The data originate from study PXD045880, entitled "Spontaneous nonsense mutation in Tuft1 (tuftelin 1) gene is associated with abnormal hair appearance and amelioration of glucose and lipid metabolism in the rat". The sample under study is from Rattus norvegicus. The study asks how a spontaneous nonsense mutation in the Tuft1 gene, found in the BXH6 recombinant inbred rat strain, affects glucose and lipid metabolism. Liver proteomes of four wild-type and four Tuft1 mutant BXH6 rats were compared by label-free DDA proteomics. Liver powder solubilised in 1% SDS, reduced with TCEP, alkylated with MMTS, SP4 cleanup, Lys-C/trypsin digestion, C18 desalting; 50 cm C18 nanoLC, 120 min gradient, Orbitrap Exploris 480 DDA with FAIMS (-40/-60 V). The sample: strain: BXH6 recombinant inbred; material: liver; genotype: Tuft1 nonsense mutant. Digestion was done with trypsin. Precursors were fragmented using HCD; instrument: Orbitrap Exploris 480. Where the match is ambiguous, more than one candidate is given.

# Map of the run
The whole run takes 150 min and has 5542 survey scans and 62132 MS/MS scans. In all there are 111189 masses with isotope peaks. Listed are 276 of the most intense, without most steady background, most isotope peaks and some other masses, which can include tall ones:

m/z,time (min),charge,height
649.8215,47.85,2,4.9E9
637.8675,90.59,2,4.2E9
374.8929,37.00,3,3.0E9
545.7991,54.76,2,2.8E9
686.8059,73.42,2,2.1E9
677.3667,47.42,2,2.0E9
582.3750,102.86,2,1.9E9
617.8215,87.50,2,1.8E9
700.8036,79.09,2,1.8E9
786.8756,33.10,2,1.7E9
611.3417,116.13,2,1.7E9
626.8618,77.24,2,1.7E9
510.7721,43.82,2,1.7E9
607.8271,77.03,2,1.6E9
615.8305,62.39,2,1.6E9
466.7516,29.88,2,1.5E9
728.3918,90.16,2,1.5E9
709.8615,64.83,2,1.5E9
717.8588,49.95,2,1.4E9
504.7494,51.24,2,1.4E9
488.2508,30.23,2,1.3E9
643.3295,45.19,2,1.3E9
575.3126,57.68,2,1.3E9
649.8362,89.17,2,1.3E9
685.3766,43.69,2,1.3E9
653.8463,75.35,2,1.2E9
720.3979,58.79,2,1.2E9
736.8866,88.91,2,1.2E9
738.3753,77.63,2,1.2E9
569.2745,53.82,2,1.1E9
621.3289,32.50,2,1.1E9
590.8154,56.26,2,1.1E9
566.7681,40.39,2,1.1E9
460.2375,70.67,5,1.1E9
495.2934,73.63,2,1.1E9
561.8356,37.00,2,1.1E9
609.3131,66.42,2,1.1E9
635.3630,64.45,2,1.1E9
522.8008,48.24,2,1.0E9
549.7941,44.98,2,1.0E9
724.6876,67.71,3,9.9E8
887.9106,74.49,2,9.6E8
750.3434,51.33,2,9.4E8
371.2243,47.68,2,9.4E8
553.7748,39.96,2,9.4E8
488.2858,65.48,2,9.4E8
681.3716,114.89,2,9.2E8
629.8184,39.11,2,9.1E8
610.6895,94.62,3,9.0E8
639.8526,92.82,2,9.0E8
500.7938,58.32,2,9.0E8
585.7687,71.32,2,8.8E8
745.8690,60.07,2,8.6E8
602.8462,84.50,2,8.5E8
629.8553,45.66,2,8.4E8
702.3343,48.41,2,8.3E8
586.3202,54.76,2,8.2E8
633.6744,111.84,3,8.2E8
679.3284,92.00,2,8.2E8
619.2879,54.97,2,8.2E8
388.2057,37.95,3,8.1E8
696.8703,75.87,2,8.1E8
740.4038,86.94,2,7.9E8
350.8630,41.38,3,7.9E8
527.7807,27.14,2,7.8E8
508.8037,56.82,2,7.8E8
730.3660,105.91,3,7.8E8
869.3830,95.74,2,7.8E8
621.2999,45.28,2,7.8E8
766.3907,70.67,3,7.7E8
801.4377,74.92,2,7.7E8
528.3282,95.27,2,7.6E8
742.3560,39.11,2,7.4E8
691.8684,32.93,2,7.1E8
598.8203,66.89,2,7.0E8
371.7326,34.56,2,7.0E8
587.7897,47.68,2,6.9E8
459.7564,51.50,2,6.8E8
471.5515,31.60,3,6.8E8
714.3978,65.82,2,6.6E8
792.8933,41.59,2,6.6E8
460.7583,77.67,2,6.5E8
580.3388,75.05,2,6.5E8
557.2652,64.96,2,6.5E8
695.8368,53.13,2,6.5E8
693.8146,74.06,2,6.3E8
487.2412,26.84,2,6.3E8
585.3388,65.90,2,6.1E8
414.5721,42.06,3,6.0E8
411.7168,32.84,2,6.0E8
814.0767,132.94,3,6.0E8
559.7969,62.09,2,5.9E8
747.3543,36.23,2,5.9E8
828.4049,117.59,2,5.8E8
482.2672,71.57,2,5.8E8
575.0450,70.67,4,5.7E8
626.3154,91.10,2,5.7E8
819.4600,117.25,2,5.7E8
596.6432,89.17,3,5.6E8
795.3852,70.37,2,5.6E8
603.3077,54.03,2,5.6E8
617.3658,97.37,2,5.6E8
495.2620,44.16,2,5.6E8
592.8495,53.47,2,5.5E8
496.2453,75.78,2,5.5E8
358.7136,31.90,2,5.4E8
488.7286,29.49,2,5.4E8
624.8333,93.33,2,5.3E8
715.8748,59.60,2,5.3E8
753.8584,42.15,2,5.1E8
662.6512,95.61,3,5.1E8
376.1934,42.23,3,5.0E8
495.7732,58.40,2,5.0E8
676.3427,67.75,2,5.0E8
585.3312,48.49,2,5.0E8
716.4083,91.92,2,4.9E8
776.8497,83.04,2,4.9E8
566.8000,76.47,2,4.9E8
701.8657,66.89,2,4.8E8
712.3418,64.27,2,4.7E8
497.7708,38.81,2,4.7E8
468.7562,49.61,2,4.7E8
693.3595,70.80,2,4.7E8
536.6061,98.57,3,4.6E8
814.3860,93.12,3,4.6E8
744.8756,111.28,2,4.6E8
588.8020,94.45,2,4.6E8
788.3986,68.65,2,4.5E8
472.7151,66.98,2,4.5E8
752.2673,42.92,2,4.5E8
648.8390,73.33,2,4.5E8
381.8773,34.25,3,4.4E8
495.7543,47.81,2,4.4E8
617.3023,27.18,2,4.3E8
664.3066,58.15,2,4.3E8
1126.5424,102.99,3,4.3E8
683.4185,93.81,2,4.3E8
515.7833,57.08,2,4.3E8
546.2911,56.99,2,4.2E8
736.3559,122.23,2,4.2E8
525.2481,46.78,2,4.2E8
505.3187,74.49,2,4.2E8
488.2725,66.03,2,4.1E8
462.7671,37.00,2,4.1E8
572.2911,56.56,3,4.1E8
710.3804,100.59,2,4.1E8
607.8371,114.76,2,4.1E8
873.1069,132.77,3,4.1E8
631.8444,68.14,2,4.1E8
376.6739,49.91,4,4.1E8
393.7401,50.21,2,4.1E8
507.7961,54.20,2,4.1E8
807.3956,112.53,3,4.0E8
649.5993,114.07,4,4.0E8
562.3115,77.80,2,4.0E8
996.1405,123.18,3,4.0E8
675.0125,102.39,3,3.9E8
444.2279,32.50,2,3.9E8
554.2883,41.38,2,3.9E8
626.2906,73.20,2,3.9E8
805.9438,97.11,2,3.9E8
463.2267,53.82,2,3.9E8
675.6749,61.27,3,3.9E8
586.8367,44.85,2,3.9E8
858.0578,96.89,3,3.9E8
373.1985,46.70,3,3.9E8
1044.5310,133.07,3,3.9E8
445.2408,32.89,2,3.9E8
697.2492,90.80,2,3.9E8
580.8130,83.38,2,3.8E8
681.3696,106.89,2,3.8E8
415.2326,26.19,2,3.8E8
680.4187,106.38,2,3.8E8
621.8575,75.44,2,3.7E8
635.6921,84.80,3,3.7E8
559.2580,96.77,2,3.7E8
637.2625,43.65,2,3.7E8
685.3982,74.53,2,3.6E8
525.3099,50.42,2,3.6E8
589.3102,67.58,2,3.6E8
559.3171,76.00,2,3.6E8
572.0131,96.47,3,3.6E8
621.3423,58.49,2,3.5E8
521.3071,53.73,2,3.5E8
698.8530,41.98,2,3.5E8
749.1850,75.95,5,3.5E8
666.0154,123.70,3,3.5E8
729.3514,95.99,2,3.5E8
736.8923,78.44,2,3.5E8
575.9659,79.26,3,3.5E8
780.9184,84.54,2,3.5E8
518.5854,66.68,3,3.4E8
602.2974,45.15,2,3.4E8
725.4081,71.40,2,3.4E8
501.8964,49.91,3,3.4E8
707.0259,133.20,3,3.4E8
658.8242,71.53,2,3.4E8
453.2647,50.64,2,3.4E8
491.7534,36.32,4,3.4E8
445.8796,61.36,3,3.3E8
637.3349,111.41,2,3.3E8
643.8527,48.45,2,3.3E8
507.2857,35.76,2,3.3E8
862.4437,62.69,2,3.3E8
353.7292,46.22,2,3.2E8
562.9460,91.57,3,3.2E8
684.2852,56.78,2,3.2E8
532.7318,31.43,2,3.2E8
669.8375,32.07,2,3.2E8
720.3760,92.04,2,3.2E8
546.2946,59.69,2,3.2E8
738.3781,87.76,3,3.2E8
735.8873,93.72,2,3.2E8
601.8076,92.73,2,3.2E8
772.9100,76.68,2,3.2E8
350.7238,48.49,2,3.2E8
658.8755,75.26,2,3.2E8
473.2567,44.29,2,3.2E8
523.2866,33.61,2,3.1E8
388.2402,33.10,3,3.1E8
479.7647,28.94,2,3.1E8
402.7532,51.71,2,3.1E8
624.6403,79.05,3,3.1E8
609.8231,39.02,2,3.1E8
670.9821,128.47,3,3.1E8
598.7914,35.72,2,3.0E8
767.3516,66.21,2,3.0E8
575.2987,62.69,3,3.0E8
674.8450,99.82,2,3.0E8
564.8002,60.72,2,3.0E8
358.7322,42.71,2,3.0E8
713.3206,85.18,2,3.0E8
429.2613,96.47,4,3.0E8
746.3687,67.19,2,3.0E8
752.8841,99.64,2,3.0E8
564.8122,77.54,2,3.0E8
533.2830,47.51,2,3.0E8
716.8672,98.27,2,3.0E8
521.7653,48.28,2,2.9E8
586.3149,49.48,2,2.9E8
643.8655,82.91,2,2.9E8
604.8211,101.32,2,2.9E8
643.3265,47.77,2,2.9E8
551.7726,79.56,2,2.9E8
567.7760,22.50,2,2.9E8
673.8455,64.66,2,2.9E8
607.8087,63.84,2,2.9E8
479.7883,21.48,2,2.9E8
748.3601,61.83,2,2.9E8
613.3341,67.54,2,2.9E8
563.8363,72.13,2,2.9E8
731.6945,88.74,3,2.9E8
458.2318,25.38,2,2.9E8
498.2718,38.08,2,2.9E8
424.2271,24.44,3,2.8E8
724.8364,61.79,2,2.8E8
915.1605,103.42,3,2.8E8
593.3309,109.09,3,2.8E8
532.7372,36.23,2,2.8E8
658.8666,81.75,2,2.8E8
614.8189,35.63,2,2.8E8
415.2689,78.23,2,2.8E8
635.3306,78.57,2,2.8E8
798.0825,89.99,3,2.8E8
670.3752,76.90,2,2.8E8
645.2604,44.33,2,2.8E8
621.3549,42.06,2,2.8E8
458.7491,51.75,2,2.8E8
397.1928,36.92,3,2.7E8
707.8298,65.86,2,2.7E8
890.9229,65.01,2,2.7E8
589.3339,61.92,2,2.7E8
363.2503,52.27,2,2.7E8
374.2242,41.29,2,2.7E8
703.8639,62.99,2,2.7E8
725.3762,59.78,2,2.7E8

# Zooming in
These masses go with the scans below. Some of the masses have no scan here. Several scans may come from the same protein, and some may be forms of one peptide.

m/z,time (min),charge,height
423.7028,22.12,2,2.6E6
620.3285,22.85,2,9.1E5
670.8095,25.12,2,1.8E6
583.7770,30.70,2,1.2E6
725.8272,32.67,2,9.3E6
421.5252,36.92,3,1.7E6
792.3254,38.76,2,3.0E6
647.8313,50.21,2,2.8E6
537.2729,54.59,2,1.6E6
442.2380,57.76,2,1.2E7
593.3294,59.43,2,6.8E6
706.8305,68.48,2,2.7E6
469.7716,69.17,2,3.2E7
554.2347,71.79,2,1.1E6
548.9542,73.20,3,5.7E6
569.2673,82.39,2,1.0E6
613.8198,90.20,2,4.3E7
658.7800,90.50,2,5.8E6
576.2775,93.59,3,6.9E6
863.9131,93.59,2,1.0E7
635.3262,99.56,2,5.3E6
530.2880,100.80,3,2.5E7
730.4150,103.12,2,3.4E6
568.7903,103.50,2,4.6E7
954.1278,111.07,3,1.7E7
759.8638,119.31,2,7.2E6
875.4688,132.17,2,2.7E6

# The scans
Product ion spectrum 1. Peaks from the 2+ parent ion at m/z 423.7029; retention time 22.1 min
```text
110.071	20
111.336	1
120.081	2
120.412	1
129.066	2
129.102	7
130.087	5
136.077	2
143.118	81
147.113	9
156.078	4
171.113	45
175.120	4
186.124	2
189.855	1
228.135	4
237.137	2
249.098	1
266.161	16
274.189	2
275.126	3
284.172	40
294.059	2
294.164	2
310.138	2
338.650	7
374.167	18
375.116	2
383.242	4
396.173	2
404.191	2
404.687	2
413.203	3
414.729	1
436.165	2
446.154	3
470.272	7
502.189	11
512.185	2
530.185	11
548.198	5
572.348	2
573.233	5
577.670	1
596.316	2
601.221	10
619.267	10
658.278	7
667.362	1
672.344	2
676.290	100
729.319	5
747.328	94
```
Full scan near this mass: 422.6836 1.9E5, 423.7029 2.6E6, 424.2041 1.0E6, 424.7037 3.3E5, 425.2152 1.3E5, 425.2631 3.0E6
Fragment annotation: y1 +K 147.113 | y2 +H 284.172 | y3 +V 383.242 | y4 +S 470.272 | y5 +C(+45.99) 619.267 | y5^2+ 310.138 | y6 +G 676.290 | y6^2+ 338.650 | y7 +A 747.328 | y7^2+ 374.167 | b2 +VA 171.113 | b3 +G 228.135 | y1-H2O 129.102 | y1-NH3 130.087 | y2-H2O 266.161 | y6-H2O 658.278 | y7-H2O 729.319 | b5-H2O 446.154 | a2 143.118 | int. AG 129.066 | int. VH 237.137 | int. GC(+45.99)S 294.059 | H immonium 110.071
Interpretation: VAGC(+45.99)SVHK
Confidence in the match: 99%

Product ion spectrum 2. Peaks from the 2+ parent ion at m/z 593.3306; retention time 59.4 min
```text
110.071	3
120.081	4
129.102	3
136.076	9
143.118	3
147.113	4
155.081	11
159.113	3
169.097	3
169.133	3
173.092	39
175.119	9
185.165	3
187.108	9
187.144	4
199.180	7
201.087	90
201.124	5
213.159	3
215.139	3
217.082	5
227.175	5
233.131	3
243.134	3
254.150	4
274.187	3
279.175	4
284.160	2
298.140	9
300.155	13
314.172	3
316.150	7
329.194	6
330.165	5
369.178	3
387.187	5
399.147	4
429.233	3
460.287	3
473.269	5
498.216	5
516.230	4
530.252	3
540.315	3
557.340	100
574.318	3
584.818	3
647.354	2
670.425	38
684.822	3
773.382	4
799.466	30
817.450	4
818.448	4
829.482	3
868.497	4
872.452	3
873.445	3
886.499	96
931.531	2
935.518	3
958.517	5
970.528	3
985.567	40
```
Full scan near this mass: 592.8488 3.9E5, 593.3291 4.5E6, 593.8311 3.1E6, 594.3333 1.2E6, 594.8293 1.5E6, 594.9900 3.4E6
Fragment annotation: y1 +R 175.119 | y2 +V 274.187 | y4 +SV 460.287 | y5 +P 557.340 | y5^2+ 279.175 | y6 +L 670.425 | y7 +E 799.466 | y8 +S 886.499 | y9 +V 985.567 | b2 +AE 201.087 | b3 +V 300.155 | b4 +S 387.187 | b5 +E 516.230 | y5-NH3 540.315 | b4-H2O 369.178 | b5-H2O 498.216 | a2 173.092 | precursor-NH3^2+ 584.818 | int. VS-CO 159.113 | int. VS-H2O 169.097 | int. VS 187.108 | int. EL-CO 215.139 | int. SE 217.082 | int. EL 243.134 | int. PSV 284.160 | int. EVS-H2O 298.140 | int. EVS 316.150 | int. SEL 330.165 | int. VSEL 429.233
Interpretation: AEVSELPSVVR
Confidence in the match: 99%

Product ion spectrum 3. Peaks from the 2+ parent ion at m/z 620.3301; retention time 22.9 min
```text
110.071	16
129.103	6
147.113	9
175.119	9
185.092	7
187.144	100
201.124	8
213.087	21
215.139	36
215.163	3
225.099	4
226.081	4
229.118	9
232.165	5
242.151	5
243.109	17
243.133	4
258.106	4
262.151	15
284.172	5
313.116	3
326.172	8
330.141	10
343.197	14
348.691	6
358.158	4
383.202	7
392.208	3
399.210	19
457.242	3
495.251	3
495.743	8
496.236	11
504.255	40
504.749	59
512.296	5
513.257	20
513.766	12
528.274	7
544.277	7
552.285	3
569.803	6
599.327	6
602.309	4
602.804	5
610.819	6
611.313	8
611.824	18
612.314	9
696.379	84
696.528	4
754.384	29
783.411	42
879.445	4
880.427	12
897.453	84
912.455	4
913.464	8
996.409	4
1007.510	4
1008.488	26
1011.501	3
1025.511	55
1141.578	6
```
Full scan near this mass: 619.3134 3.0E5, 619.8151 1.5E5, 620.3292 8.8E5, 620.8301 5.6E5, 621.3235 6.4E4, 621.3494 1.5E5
Fragment annotation: y1 +R 175.119 | y2 +S 262.151 | y3 +H 399.210 | y4 +L 512.296 | y5 +S 599.327 | y6 +P 696.379 | y6^2+ 348.691 | y7 +S 783.411 | y7^2+ 392.208 | y8 +N 897.453 | y9 +Q 1025.511 | y9^2+ 513.257 | y10^2+ +L 569.803 | b2 +TL 215.139 | b3 +Q 343.197 | b4 +N 457.242 | b5 +S 544.277 | y7-H2O^2+ 383.202 | y8-H2O 879.445 | y8-NH3 880.427 | y9-H2O 1007.510 | y9-NH3 1008.488 | y9-H2O^2+ 504.255 | y9-NH3^2+ 504.749 | b3-NH3 326.172 | a2 187.144 | int. SP 185.092 | int. SL 201.124 | int. HS 225.099 | int. LQ 242.151 | int. QN 243.109 | int. QNS 330.141 | H immonium 110.071
Interpretation: TLQNSPSLHSR
Confidence in the match: 99%

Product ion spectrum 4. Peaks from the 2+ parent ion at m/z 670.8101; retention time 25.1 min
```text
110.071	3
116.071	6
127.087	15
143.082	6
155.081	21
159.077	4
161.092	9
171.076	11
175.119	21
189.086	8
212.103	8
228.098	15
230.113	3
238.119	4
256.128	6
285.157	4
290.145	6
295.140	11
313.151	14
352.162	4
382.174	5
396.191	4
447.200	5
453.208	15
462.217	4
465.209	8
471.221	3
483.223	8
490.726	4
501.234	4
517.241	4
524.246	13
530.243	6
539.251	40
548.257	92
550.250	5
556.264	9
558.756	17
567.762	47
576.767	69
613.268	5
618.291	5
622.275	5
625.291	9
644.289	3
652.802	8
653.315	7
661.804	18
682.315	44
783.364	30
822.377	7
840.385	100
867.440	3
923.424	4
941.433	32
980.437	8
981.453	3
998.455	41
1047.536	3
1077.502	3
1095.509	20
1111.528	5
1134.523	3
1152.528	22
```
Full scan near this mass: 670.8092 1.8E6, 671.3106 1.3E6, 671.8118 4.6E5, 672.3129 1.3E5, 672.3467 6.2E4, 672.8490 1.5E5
Fragment annotation: y1 +R 175.119 | y2 +D 290.145 | y3 +Y 453.208 | y4 +A 524.246 | y5 +T 625.291 | y6 +G 682.315 | y7 +T 783.364 | y8 +G 840.385 | y9 +T 941.433 | y9^2+ 471.221 | y10 +G 998.455 | y11 +P 1095.509 | y11^2+ 548.257 | y12 +G 1152.528 | y12^2+ 576.767 | b2 +ST 189.086 | b6 501.234 | y8-H2O 822.377 | y9-H2O 923.424 | y9-H2O^2+ 462.217 | y10-H2O 980.437 | y10-H2O^2+ 490.726 | y11-H2O 1077.502 | y11-H2O^2+ 539.251 | y12-H2O 1134.523 | y12-H2O^2+ 567.762 | y13-H2O^2+ 618.291 | b2-H2O 171.076 | b3-H2O 228.098 | b5-H2O 382.174 | b6-H2O 483.223 | a2 161.092 | precursor-H2O^2+ 661.804 | int. GP-CO 127.087 | int. GP 155.081 | int. TG 159.077 | int. GPG 212.103 | int. GTA 230.113 | int. TGP-H2O 238.119 | int. TGP 256.128 | int. TGPG 313.151
Interpretation: STGPGTGTGTAYDR
Confidence in the match: 99%

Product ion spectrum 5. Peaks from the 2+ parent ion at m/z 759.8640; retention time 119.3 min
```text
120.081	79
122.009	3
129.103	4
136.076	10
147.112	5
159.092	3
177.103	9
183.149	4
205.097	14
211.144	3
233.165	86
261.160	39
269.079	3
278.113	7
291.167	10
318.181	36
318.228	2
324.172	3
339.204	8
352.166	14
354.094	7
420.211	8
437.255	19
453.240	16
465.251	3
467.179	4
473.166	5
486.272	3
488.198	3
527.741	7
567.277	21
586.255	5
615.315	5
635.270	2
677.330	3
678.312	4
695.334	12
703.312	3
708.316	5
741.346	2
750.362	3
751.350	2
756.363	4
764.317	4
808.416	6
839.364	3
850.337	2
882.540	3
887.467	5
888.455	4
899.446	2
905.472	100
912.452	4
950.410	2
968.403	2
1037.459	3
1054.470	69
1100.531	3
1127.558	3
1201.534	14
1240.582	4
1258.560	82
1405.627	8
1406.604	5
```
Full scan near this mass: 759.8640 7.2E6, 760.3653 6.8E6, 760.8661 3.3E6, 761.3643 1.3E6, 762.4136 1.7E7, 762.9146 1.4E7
Fragment annotation: y1 +K 147.112 | y3 +GS 291.167 | y4 +E 420.211 | y5 +F 567.277 | y6 +Q 695.334 | y7 +L 808.416 | y8 +P 905.472 | y8^2+ 453.240 | y9 +C(+45.99) 1054.470 | y9^2+ 527.741 | y10 +F 1201.534 | y11 +G 1258.560 | y12 +F 1405.627 | y12^2+ 703.312 | b2 +LF 261.160 | b3 +G 318.181 | b4 +F 465.251 | y1-H2O 129.103 | y6-H2O 677.330 | y6-NH3 678.312 | y8-H2O 887.467 | a2 233.165 | a4 437.255 | precursor-NH3^2+ 751.350 | int. FG-CO 177.103 | int. PL-CO 183.149 | int. FG 205.097 | int. PL 211.144 | int. PLQ 339.204 | int. FGF 352.166 | int. GFC(+45.99) 354.094 | int. PLQF 486.272 | int. C(+45.99)PLQ 488.198 | int. PLQFE 615.315 | F immonium 120.081
Interpretation: LFGFC(+45.99)PLQFEGSK
Confidence in the match: 99%

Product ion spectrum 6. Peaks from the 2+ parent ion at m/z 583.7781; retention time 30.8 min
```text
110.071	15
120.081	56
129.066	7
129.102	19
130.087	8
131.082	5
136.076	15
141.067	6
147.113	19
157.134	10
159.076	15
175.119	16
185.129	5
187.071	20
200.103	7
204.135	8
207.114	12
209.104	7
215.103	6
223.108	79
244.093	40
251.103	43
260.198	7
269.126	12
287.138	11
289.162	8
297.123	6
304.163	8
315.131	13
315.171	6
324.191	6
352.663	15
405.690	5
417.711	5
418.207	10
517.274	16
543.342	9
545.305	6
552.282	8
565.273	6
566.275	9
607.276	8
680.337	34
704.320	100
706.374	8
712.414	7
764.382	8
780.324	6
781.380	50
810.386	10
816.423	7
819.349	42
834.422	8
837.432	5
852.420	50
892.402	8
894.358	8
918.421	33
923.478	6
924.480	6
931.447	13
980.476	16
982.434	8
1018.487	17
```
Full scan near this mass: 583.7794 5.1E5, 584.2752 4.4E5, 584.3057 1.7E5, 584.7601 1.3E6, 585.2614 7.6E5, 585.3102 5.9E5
Fragment annotation: y1 +R 175.119 | y2 +N 289.162 | y3 +E 418.207 | y4 +V 517.274 | y5 +Y 680.337 | y6 +T 781.380 | y7 +A 852.420 | y9 +GA 980.476 | b2 +AD 187.071 | b3 +G 244.093 | b4 +A 315.131 | y7-H2O^2+ 417.711 | b4-H2O 297.123 | a2 159.076 | int. GAA 200.103 | Y immonium 136.076
Interpretation: ADGAATYVENR
Confidence in the match: 99%

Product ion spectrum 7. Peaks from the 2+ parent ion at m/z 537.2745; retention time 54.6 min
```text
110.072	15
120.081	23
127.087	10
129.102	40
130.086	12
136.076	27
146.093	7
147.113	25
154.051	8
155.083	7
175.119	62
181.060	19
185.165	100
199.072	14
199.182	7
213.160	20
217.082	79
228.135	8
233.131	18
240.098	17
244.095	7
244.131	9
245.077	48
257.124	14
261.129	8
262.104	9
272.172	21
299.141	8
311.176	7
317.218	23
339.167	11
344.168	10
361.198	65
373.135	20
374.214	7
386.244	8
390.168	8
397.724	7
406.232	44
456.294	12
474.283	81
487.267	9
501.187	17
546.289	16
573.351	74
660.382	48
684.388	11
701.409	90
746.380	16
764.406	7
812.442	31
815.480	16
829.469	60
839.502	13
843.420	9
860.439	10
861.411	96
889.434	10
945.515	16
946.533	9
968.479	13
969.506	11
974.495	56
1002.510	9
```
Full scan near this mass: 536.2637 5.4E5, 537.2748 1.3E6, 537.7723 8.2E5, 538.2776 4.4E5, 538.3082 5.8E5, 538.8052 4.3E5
Fragment annotation: y1 +R 175.119 | y2 +W 361.198 | y3 +I 474.283 | y4 +V 573.351 | y5 +Q 701.409 | y6 +Q 829.469 | b2 +DE 245.077 | b3 +Q 373.135 | y2-NH3 344.168 | y5-NH3 684.388 | y6-NH3 812.442 | a2 217.082 | int. VI-CO 185.165 | int. VI 213.160 | int. QV 228.135 | int. QQ 257.124
Interpretation: DEQQVIWR
Confidence in the match: 99%

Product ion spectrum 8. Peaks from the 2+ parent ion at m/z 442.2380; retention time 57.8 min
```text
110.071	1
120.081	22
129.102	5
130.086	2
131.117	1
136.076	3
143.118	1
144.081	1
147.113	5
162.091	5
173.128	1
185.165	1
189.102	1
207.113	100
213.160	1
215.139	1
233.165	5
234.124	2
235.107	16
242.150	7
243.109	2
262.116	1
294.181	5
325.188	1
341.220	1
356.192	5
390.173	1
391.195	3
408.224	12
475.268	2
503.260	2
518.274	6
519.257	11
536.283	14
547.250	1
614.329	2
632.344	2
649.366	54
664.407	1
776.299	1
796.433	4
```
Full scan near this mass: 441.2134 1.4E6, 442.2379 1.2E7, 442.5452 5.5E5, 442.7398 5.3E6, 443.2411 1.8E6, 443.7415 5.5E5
Fragment annotation: y1 +K 147.113 | y2 +F 294.181 | y3 +N 408.224 | y4 +Q 536.283 | y5 +L 649.366 | y5^2+ 325.188 | y6 +F 796.433 | b2 +SF 235.107 | y1-H2O 129.102 | y1-NH3 130.086 | y3-NH3 391.195 | y4-H2O 518.274 | y4-NH3 519.257 | y5-NH3 632.344 | a2 207.113 | int. NF-CO 234.124 | int. LQ 242.150 | int. QN 243.109 | int. NF 262.116 | int. LQN 356.192 | int. FLQN 503.260 | F immonium 120.081
Interpretation: SFLQNFK
Confidence in the match: 99%

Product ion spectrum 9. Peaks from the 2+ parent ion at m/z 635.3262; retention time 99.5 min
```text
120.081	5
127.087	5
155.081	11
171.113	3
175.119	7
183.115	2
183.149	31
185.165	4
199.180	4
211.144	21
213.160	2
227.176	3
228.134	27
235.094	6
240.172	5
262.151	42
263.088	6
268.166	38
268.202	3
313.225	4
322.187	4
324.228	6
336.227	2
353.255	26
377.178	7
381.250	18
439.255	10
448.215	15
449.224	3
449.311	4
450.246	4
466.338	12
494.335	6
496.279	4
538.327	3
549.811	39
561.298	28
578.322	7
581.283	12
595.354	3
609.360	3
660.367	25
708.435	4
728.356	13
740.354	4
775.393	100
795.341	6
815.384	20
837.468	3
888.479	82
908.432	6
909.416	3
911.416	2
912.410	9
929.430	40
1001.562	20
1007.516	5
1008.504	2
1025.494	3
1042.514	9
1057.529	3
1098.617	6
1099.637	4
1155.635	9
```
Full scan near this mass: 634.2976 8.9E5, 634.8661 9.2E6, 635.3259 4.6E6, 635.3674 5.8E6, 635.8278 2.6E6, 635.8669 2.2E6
Fragment annotation: y1 +R 175.119 | y2 +F 322.187 | y3 +Q 450.246 | y4 +M 581.283 | y5 +F 728.356 | y6 +S 815.384 | y7 +N 929.430 | y8 +L 1042.514 | b3 +GGL 228.134 | y7-H2O 911.416 | y7-NH3 912.410 | y8-NH3 1025.494 | F immonium 120.081
Interpretation: GGLLNSFMQFR
Confidence in the match: 99%
Probably co-isolated: LGPLLDVLADSR, charge 2, m/z 634.87; its peaks: b2 171.113 | y2 262.151 | b3 268.166 | y3 377.178 | b4 381.250 | y4 448.215 | b5 494.335 | y5 561.298 | b6 609.360 | y6 660.367 | y7 775.393 | y8 888.479 | y9 1001.562 | y10 1098.617 | y11 1155.635

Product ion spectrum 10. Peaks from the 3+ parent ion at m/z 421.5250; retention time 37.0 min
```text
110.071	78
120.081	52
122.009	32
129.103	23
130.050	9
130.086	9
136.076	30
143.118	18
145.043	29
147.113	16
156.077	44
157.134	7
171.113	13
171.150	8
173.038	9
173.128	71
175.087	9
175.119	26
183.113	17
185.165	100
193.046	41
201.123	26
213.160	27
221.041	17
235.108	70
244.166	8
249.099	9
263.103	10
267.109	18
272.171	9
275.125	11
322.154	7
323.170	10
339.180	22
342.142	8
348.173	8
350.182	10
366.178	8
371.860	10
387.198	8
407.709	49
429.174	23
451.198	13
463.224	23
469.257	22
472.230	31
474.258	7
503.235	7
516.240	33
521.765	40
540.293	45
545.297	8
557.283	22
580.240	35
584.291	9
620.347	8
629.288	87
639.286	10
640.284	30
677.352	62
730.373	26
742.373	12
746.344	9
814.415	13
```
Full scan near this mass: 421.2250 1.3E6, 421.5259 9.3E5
Fragment annotation: y1 +R 175.119 | y3 +FF 469.257 | y4 +A 540.293 | y5 +H 677.352 | y5^2+ 339.180 | y6 +H 814.415 | y6^2+ 407.709 | y7^2+ +E 472.230 | y8^2+ +V 521.765 | y9^2+ +A 557.283 | y9^3+ 371.860 | b2 +C(+45.99)A 221.041 | y7-H2O^2+ 463.224 | a1 122.009 | a2 193.046 | int. VEH 366.178 | int. VEHH 503.235 | H immonium 110.071 | F immonium 120.081
Interpretation: C(+45.99)AVEHHAFFR
Confidence in the match: 99%

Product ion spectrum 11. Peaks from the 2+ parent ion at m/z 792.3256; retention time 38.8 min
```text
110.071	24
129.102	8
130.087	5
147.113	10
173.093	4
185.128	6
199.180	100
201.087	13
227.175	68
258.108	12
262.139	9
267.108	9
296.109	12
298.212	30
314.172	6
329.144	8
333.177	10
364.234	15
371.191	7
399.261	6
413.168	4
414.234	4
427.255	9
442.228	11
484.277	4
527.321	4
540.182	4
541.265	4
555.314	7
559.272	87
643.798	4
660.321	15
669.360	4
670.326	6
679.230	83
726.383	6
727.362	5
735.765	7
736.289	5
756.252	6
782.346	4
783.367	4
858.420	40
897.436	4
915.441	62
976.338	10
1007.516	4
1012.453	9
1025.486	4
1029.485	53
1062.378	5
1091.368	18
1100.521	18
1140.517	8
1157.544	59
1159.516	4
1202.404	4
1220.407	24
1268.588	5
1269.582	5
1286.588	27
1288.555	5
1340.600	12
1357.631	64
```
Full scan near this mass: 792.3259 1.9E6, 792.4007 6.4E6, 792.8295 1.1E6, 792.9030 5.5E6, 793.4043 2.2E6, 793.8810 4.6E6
Fragment annotation: y1 +K 147.113 | y2 +C(+45.99) 296.109 | y4 +DE 540.182 | y6 +SE 756.252 | y8 +GY 976.338 | y9 +D 1091.368 | y10 +E 1220.407 | y11^2+ +H 679.230 | b2 +II 227.175 | b3 +H 364.234 | y1-H2O 129.102 | y1-NH3 130.087 | y10-H2O 1202.404 | a2 199.180 | H immonium 110.071
Interpretation: IIHEDGYSEDEC(+45.99)K
Confidence in the match: 99%
Probably co-isolated: IIAEGANGPTTPEADK, charge 2, m/z 792.40; its peaks: y2 262.139 | b3 298.212 | y3 333.177 | b4 427.255 | b5 484.277 | b6 555.314 | y5 559.272 | y6 660.321 | b7 669.360 | b8 726.383 | y8 858.420 | y9 915.441 | y10 1029.485 | y11 1100.521 | y12 1157.544 | y13 1286.588

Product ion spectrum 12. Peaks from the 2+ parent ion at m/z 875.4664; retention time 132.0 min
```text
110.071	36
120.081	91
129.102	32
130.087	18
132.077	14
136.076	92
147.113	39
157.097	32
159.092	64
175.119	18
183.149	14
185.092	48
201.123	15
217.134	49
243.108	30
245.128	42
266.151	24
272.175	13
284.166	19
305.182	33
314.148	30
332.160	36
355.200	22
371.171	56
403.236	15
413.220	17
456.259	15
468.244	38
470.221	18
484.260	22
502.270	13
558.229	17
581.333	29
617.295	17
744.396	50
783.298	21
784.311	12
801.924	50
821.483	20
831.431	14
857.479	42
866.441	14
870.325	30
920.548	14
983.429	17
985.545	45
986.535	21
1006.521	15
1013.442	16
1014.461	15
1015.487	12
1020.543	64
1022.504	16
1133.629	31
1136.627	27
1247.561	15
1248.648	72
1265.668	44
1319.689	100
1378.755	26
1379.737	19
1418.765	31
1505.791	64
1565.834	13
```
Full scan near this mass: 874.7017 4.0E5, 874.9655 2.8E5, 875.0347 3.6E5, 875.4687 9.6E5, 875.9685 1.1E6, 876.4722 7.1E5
Fragment annotation: y1 +K 147.113 | y3 +SA 305.182 | y4 +Y 468.244 | y5 +L 581.333 | y6 +Y 744.396 | y7 +L 857.479 | y8 +Y 1020.543 | y9 +L 1133.629 | y10 +D 1248.648 | y11 +A 1319.689 | y12 +V 1418.765 | y13 +S 1505.791 | y14^2+ +P 801.924 | b2 +FP 245.128 | b3 +S 332.160 | b5 +VA 502.270 | b6 +D 617.295 | b9 +LYL 1006.521 | y1-H2O 129.102 | y1-NH3 130.087 | y2-NH3 201.123 | b3-H2O 314.148 | b4-H2O 413.220 | b5-H2O 484.260 | a2 217.134 | precursor-H2O^2+ 866.441 | int. PS-CO 157.097 | int. PS 185.092 | int. PSVA 355.200 | F immonium 120.081 | Y immonium 136.076
Interpretation: FPSVADLYLYLYSAK
Confidence in the match: 99%

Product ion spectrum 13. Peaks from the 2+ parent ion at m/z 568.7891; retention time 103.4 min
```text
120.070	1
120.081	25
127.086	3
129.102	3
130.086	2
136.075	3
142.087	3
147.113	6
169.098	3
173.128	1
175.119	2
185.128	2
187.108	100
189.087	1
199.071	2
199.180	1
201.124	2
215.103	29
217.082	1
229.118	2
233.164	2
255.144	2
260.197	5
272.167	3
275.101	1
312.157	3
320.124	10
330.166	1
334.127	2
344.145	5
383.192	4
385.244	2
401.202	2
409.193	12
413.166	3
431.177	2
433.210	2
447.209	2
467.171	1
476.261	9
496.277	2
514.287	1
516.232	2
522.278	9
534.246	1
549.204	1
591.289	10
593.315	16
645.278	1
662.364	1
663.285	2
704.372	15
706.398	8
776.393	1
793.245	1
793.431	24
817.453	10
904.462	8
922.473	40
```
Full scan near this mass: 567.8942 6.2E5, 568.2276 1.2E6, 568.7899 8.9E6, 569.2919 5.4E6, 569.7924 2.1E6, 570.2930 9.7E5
Fragment annotation: y1 +K 147.113 | y2 +L 260.197 | y3 +C(+45.99) 409.193 | y4 +L 522.278 | y5 +A 593.315 | y6 +L 706.398 | y7 +S 793.431 | y8 +E 922.473 | b2 +DV 215.103 | b3 +E 344.145 | b4 +S 431.177 | y1-H2O 129.102 | y1-NH3 130.086 | y8-H2O 904.462 | b4-H2O 413.166 | a2 187.108 | int. SL-CO 173.128 | int. LA 185.128 | int. ES-CO 189.087 | int. ES-H2O 199.071 | int. SL 201.124 | int. ES 217.082 | int. VE 229.118 | int. ESL-H2O 312.157 | int. ESL 330.166 | int. ALC(+45.99) 334.127 | int. SLAL 385.244 | int. ESLA 401.202 | int. LALC(+45.99) 447.209
Interpretation: DVESLALC(+45.99)LK
Confidence in the match: 99%

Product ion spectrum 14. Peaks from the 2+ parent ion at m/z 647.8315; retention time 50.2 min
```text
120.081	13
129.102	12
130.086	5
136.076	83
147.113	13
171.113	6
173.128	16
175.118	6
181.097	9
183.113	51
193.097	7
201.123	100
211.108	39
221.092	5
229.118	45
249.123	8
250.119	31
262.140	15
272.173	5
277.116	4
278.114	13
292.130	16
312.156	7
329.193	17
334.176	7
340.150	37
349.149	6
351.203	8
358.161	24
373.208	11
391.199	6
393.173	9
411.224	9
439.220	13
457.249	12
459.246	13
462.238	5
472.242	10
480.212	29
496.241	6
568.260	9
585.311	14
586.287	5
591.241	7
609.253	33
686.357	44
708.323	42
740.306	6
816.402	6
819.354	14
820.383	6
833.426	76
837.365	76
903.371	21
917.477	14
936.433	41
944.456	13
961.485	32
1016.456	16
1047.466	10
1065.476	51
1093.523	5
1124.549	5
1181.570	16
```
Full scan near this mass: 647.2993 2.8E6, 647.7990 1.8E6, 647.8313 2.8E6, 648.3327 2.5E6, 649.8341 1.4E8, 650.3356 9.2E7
Fragment annotation: y1 +R 175.118 | y2 +P 272.173 | y3 +G 329.193 | y4 +Q 457.249 | y5 +Q 585.311 | y6 +T 686.357 | y7 +F 833.426 | y8 +Q 961.485 | y9 +Y 1124.549 | y10 +G 1181.570 | b2 +LG 171.113 | b3 +Y 334.176 | b4 +Q 462.238 | y7-NH3 816.402 | y8-NH3 944.456 | y8-H2O^2+ 472.242 | int. GYQ 349.149 | F immonium 120.081 | Y immonium 136.076
Interpretation: LGYQFTQQGPR
Confidence in the match: 99%
Probably co-isolated: EVEVEVESMDK, charge 2, m/z 647.30; its peaks: y1 147.113 | b2 229.118 | y2 262.140 | b3 358.161 | y4 480.212 | y5 609.253 | y6 708.323 | y7 837.365 | y8 936.433 | y9 1065.476

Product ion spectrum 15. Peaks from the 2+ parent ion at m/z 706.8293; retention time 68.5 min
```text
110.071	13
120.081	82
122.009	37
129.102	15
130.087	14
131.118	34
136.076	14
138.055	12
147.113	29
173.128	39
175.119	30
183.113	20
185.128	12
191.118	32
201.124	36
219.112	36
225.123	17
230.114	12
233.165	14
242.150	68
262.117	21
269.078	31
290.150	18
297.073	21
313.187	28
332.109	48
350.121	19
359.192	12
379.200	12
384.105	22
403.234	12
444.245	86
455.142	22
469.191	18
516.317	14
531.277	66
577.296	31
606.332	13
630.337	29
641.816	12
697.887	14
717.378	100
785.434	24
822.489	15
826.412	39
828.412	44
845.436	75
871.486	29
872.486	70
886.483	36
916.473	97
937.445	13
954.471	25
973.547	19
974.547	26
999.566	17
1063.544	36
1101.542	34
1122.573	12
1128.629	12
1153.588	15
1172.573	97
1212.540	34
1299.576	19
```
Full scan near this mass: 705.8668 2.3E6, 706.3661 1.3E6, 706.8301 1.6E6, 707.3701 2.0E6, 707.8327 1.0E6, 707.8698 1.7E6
Fragment annotation: y1 +K 147.113 | y4 +PAE 444.245 | y5 +S 531.277 | y7 +SV 717.378 | y7^2+ 359.192 | y8 +Q 845.436 | y9 +A 916.473 | y10 +F 1063.544 | y11 +C(+45.99) 1212.540 | y12 +S 1299.576 | b2 +LS 201.124 | b3 +C(+45.99) 350.121 | y1-H2O 129.102 | y1-NH3 130.087 | y8-NH3 828.412 | b2-H2O 183.113 | b3-H2O 332.109 | a2 173.128 | int. FA-CO 191.118 | int. FA 219.112 | int. C(+45.99)F-CO 269.078 | int. C(+45.99)F 297.073 | int. SC(+45.99)F 384.105 | int. SC(+45.99)FA 455.142 | F immonium 120.081
Interpretation: LSC(+45.99)FAQSVSPAEK
Confidence in the match: 99%
Probably co-isolated: LQAFQGYQVTMK, charge 2, m/z 707.37; its peaks: b2 242.150 | b3 313.187 | y3 379.200 | y5 606.332 | y7 826.412 | y8 954.471 | y9 1101.542 | y10 1172.573

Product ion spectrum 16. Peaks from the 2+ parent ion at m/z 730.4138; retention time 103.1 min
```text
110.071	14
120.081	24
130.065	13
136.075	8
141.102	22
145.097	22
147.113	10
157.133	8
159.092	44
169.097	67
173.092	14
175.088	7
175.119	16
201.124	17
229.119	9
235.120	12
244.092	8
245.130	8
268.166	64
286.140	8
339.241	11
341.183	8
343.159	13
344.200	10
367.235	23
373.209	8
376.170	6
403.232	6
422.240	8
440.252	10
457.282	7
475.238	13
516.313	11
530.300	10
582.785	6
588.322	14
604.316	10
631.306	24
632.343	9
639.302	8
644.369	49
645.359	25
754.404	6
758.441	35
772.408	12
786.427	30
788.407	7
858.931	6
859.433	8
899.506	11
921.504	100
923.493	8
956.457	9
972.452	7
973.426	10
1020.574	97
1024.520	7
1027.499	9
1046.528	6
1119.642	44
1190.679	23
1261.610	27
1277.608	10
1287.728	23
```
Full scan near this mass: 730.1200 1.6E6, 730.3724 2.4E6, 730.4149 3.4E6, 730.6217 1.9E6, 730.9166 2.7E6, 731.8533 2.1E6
Fragment annotation: y1 +R 175.119 | y3 +LD 403.232 | y4 +I 516.313 | y5 +E 645.359 | y6 +I 758.441 | y7 +Y 921.504 | y8 +V 1020.574 | y9 +V 1119.642 | y10 +A 1190.679 | y11 +P 1287.728 | y11^2+ 644.369 | b2 +TA 173.092 | b4 +PA 341.183 | b5 +V 440.252 | b5-H2O 422.240 | a2 145.097 | int. AP-CO 141.102 | int. AP 169.097 | int. LD-CO 201.124 | int. LD 229.119 | int. PAV 268.166 | int. PAVV 367.235 | int. PAVVY 530.300 | Y immonium 136.075
Interpretation: TAPAVVYIEILDR
Confidence in the match: 99%

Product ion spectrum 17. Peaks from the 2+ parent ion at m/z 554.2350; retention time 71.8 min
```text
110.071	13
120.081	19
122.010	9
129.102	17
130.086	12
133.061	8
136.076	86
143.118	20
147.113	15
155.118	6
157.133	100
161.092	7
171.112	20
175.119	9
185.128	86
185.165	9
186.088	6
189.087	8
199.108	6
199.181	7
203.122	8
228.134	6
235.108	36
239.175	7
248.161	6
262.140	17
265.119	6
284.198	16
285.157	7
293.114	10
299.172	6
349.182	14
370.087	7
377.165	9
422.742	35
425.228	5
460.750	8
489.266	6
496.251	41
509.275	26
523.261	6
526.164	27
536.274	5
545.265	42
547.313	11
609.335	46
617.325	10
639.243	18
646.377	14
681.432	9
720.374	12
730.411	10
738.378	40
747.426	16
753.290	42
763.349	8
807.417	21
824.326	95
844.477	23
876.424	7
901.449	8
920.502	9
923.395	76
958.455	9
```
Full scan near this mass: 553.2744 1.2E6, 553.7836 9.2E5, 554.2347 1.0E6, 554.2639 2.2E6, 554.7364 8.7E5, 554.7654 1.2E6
Fragment annotation: y1 +R 175.119 | y3 +SS 349.182 | y4 +F 496.251 | y5 +L 609.335 | y6 +E 738.378 | y8 +GY 958.455 | b3 +C(+45.99)GY 370.087 | y6-H2O 720.374 | a1 122.010 | F immonium 120.081 | Y immonium 136.076
Interpretation: C(+45.99)GYELFSSR
Confidence in the match: 99%

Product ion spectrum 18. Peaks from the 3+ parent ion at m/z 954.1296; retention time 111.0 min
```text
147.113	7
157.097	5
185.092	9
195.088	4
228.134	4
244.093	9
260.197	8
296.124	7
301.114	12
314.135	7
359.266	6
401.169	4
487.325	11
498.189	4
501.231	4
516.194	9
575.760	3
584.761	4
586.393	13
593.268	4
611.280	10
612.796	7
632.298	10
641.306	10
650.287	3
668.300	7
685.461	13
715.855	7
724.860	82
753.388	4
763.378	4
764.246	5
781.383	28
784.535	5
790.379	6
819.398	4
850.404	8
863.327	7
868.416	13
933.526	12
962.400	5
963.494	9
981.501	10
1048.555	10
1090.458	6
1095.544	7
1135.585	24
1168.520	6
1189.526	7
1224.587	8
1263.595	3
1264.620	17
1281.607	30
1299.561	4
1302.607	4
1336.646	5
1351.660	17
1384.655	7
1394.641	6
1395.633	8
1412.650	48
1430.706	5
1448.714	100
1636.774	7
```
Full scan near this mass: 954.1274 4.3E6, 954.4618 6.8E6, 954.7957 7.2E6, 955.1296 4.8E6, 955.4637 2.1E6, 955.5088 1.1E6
Fragment annotation: y1 +K 147.113 | y2 +L 260.197 | y3 +V 359.266 | y4 +Q 487.325 | y5 +V 586.393 | y6 +V 685.461 | y7 +V 784.535 | y8 +C(+45.99) 933.526 | y9 +D 1048.555 | y10 +S 1135.585 | y11 +E 1264.620 | y12 +S 1351.660 | y13 +P 1448.714 | y13^2+ 724.860 | y14^2+ +M 790.379 | y15 +G 1636.774 | b2 +GH 195.088 | b5 +DST 498.189 | b6 +L 611.280 | b7 +G 668.300 | b8 +L 781.383 | b9 +S 868.416 | b10 +L 981.501 | b11 +N 1095.544 | b12 +E 1224.587 | b12^2+ 612.796 | b13 +G 1281.607 | b13^2+ 641.306 | b14 +M 1412.650 | y13-H2O 1430.706 | y13-H2O^2+ 715.855 | b6-H2O 593.268 | b7-H2O 650.287 | b8-H2O 763.378 | b9-H2O 850.404 | b10-H2O 963.494 | b13-H2O 1263.595 | b13-H2O^2+ 632.298 | b14-H2O 1394.641 | b14-NH3 1395.633 | a8 753.388 | a14 1384.655 | int. PS-CO 157.097 | int. PS 185.092 | int. LN 228.134 | int. NE 244.093 | int. PSE-H2O 296.124 | int. NEG 301.114 | int. PSE 314.135 | int. PSES 401.169 | int. PSESD 516.194
Interpretation: GHDSTLGLSLNEGMPSESDC(+45.99)VVVQVLK
Confidence in the match: 99%

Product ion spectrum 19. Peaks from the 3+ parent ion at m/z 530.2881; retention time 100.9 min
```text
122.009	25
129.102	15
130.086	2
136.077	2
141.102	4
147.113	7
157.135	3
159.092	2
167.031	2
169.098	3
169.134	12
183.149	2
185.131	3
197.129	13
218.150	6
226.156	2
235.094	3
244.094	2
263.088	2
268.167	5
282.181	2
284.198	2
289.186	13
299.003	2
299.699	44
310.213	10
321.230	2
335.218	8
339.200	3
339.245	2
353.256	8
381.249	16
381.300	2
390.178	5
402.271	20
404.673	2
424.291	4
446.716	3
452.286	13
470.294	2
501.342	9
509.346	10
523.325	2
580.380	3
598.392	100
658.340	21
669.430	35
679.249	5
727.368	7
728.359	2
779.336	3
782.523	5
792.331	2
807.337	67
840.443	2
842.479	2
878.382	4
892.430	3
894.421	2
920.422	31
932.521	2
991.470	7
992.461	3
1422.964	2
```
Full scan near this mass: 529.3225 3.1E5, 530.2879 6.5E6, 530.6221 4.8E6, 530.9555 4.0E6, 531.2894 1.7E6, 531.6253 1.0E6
Fragment annotation: y1 +K 147.113 | y2 +A 218.150 | y3 +A 289.186 | y4 +L 402.271 | y5 +V 501.342 | y6 +P 598.392 | y6^2+ 299.699 | y7 +A 669.430 | y7^2+ 335.218 | y8 +I 782.523 | b2 +KP 226.156 | b5 +IGL 509.346 | b6 +C(+45.99) 658.340 | b7 +C(+45.99) 807.337 | b8 +I 920.422 | b9 +A 991.470 | y1-H2O 129.102 | y1-NH3 130.086 | b3-H2O 321.230 | a8 892.430 | int. AP-CO 141.102 | int. AP 169.098 | int. PV-CO 169.134 | int. PV 197.129 | int. LC(+45.99)-CO 235.094 | int. LC(+45.99) 263.088 | int. PIG 268.167 | int. IAP 282.181 | int. IGL 284.198 | int. C(+45.99)C(+45.99) 299.003 | int. PVL 310.213 | int. PIGL 381.249 | int. PVLAA 452.286
Interpretation: KPIGLC(+45.99)C(+45.99)IAPVLAAK
Confidence in the match: 99%

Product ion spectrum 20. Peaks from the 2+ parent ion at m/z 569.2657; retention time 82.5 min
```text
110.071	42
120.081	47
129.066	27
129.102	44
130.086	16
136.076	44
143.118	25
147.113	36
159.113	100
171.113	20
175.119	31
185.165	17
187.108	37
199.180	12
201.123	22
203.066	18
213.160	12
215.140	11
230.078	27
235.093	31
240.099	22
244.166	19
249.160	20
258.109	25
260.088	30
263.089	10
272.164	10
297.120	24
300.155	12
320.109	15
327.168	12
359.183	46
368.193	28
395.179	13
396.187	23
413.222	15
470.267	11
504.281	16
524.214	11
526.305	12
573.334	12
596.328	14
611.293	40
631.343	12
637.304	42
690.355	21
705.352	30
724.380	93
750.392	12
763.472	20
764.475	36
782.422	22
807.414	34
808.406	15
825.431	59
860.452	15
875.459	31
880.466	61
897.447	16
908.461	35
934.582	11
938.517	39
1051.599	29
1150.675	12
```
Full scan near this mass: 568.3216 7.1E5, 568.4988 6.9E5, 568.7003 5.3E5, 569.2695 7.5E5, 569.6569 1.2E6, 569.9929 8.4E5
Fragment annotation: y1 +K 147.113 | y3 +C(+45.99)V 395.179 | y5 +LE 637.304 | y6 +I 750.392 | y7 +G 807.414 | y8 +T 908.461 | b2 +DN 230.078 | y1-H2O 129.102 | y1-NH3 130.086
Interpretation: DNTGILEC(+45.99)VK
Confidence in the match: 90%
Probably co-isolated: SVAGEIVLITGAGHGIGR, charge 3, m/z 569.66; its peaks: y1 175.119 | b2 187.108 | y6 596.328 | y9 825.431 | y10 938.517 | y11 1051.599 | y12 1150.675

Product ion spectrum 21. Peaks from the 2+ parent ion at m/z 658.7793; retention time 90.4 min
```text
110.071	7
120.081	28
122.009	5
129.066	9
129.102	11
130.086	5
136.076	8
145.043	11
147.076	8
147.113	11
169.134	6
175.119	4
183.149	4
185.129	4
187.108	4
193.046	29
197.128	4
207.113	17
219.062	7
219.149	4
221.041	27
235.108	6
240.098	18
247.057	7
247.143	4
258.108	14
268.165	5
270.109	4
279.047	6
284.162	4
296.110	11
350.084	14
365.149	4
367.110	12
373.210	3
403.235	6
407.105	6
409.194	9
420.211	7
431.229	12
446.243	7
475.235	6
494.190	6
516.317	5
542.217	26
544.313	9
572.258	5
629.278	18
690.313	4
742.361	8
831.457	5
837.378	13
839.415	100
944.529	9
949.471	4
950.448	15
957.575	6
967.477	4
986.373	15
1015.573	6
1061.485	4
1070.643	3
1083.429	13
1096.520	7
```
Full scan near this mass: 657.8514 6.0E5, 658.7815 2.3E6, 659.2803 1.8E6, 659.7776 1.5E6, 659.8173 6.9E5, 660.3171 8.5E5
Fragment annotation: y1 +K 147.113 | y2 +C(+45.99) 296.110 | y3 +I 409.194 | y4 +Y 572.258 | y5 +G 629.278 | y6 +L 742.361 | y7 +P 839.415 | y7^2+ 420.211 | y8 +Q 967.477 | y9 +E 1096.520 | b2 +AC(+45.99) 221.041 | b3 +E 350.084 | y1-H2O 129.102 | y1-NH3 130.086 | y8-NH3 950.448 | a2 193.046 | int. EQ-H2O 240.098 | int. EQ 258.108 | int. PLG 268.165 | int. C(+45.99)E 279.047 | int. C(+45.99)EQ 407.105 | int. PLGY 431.229 | int. PLGYI 544.313 | Y immonium 136.076
Interpretation: AC(+45.99)EQPLGYIC(+45.99)K
Confidence in the match: 99%

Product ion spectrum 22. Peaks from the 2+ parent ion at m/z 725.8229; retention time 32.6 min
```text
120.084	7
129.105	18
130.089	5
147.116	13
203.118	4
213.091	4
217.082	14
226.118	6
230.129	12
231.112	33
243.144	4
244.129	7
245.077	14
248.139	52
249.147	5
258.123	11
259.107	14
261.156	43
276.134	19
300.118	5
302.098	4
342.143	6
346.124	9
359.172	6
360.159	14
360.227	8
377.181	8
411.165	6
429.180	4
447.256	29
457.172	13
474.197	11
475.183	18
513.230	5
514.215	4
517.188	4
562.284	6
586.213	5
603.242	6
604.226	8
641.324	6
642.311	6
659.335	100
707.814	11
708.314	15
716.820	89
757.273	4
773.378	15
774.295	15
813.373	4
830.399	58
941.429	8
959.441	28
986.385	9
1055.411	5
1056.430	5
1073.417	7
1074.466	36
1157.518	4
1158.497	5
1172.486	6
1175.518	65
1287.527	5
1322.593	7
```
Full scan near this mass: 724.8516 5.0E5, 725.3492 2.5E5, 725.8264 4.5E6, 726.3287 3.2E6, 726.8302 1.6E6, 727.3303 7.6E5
Fragment annotation: y2 +NK 261.156 | y3 +V 360.227 | y4 +S 447.256 | y5 +D 562.284 | y6 +P 659.335 | y7 +N 773.378 | y8 +G 830.399 | y9 +E 959.441 | y10 +D 1074.466 | y11 +T 1175.518 | y12 +F 1322.593 | b2 +QF 276.134 | b3 +T 377.181 | y2-H2O 243.144 | y2-NH3 244.129 | y6-H2O 641.324 | y6-NH3 642.311 | y8-NH3 813.373 | y9-H2O 941.429 | y11-NH3 1158.497 | b2-H2O 258.123 | b2-NH3 259.107 | b3-H2O 359.172 | b3-NH3 360.159 | b4-H2O 474.197 | b4-NH3 475.183 | b5-H2O 603.242 | b5-NH3 604.226 | b9-H2O 986.385 | b10-H2O 1073.417 | b11-H2O 1172.486 | a2 248.139 | precursor-H2O^2+ 716.820 | int. TD 217.082 | int. DE 245.077 | int. PDS 300.118 | int. DEG 302.098 | int. TDE 346.124 | int. PDSVN 513.230
Interpretation: QFTDEGNPDSVNK
Confidence in the match: 90%

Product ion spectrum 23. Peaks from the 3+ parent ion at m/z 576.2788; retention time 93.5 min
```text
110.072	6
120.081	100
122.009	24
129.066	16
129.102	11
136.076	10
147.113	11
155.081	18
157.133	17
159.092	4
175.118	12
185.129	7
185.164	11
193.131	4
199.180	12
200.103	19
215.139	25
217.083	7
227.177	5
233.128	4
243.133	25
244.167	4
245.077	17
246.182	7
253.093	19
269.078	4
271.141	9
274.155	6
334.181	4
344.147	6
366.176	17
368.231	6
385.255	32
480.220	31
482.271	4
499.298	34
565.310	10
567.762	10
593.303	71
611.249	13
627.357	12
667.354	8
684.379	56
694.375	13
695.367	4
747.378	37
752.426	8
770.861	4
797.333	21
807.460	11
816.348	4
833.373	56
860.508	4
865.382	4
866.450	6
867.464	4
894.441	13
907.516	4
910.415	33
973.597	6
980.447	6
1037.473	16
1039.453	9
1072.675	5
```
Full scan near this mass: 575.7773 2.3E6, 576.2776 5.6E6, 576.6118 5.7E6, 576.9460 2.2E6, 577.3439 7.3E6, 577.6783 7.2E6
Fragment annotation: y1 +R 175.118 | y3 +PL 385.255 | y3^2+ 193.131 | y4 +N 499.298 | y5 +Q 627.357 | y6 +G 684.379 | y7 +C(+45.99) 833.373 | y8 +F 980.447 | y9 +G 1037.473 | y10^2+ +P 567.762 | b2 +DH 253.093 | b3 +I 366.176 | b4 +N 480.220 | b5 +L 593.303 | b7 +PG 747.378 | b8 +F 894.441 | y3-NH3 368.231 | y4-NH3 482.271 | y6-NH3 667.354 | y6-NH3^2+ 334.181 | y7-NH3 816.348 | a5 565.310 | a8 866.450 | int. PG 155.081 | H immonium 110.072 | F immonium 120.081
Interpretation: DHINLPGFC(+45.99)GQNPLR
Confidence in the match: 99%

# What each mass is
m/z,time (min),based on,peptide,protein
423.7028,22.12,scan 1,VAGC(+45.99)SVHK,Raly
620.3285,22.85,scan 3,TLQNSPSLHSR,Pex16
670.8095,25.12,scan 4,STGPGTGTGTAYDR,Cldn3
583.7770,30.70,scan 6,ADGAATYVENR,Sphk2
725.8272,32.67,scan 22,QFTDEGNPDSVNK,Slco1b2
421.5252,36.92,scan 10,C(+45.99)AVEHHAFFR,Epb41l5 (or a close relative)
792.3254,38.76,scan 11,IIHEDGYSEDEC(+45.99)K,Gnai3
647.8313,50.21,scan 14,LGYQFTQQGPR,Tmod3
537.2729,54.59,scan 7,DEQQVIWR,Mrc1
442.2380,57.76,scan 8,SFLQNFK,Faah
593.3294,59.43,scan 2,AEVSELPSVVR,Gars1
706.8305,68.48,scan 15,LSC(+45.99)FAQSVSPAEK,Fscn1
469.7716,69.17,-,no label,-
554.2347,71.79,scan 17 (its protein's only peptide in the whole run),C(+45.99)GYELFSSR,Msrb1 (rests on one peptide)
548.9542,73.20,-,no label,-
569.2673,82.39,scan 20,DNTGILEC(+45.99)VK,Slc25a46
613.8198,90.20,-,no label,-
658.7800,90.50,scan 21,AC(+45.99)EQPLGYIC(+45.99)K,Mrc1
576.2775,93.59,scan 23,DHINLPGFC(+45.99)GQNPLR,Pnp
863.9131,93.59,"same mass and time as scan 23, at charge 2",DHINLPGFC(+45.99)GQNPLR,Pnp
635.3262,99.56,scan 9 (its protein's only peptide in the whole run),GGLLNSFMQFR,"RCG53651, isoform CRA_b (A6J995) (rests on one peptide)"
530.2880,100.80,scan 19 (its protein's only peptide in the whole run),KPIGLC(+45.99)C(+45.99)IAPVLAAK,"ES1 protein homolog, mitochondrial (P56571) (rests on one peptide)"
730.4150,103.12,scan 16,TAPAVVYIEILDR,Htra2
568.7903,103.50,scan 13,DVESLALC(+45.99)LK,Faah
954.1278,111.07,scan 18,GHDSTLGLSLNEGMPSESDC(+45.99)VVVQVLK,Faah
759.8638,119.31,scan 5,LFGFC(+45.99)PLQFEGSK,Mrc1
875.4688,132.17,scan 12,FPSVADLYLYLYSAK,Gars1

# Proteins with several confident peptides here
- Scans 2 and 12: 2 peptides of Glycine--tRNA ligase (Gars1, Q5I0G4). These scans cover residues 354-368 and 686-696 of its 728 residues.
- Scans 5, 7 and 21: 3 peptides of Macrophage mannose receptor 1 (Mrc1, D3ZD31). These scans cover residues 212-224, 484-494 and 701-708 of its 1463 residues.
- Scans 8, 13 and 18: 3 peptides of Fatty-acid amide hydrolase 1 (Faah, P97612). These scans cover residues 149-175, 286-295 and 387-393 of its 579 residues.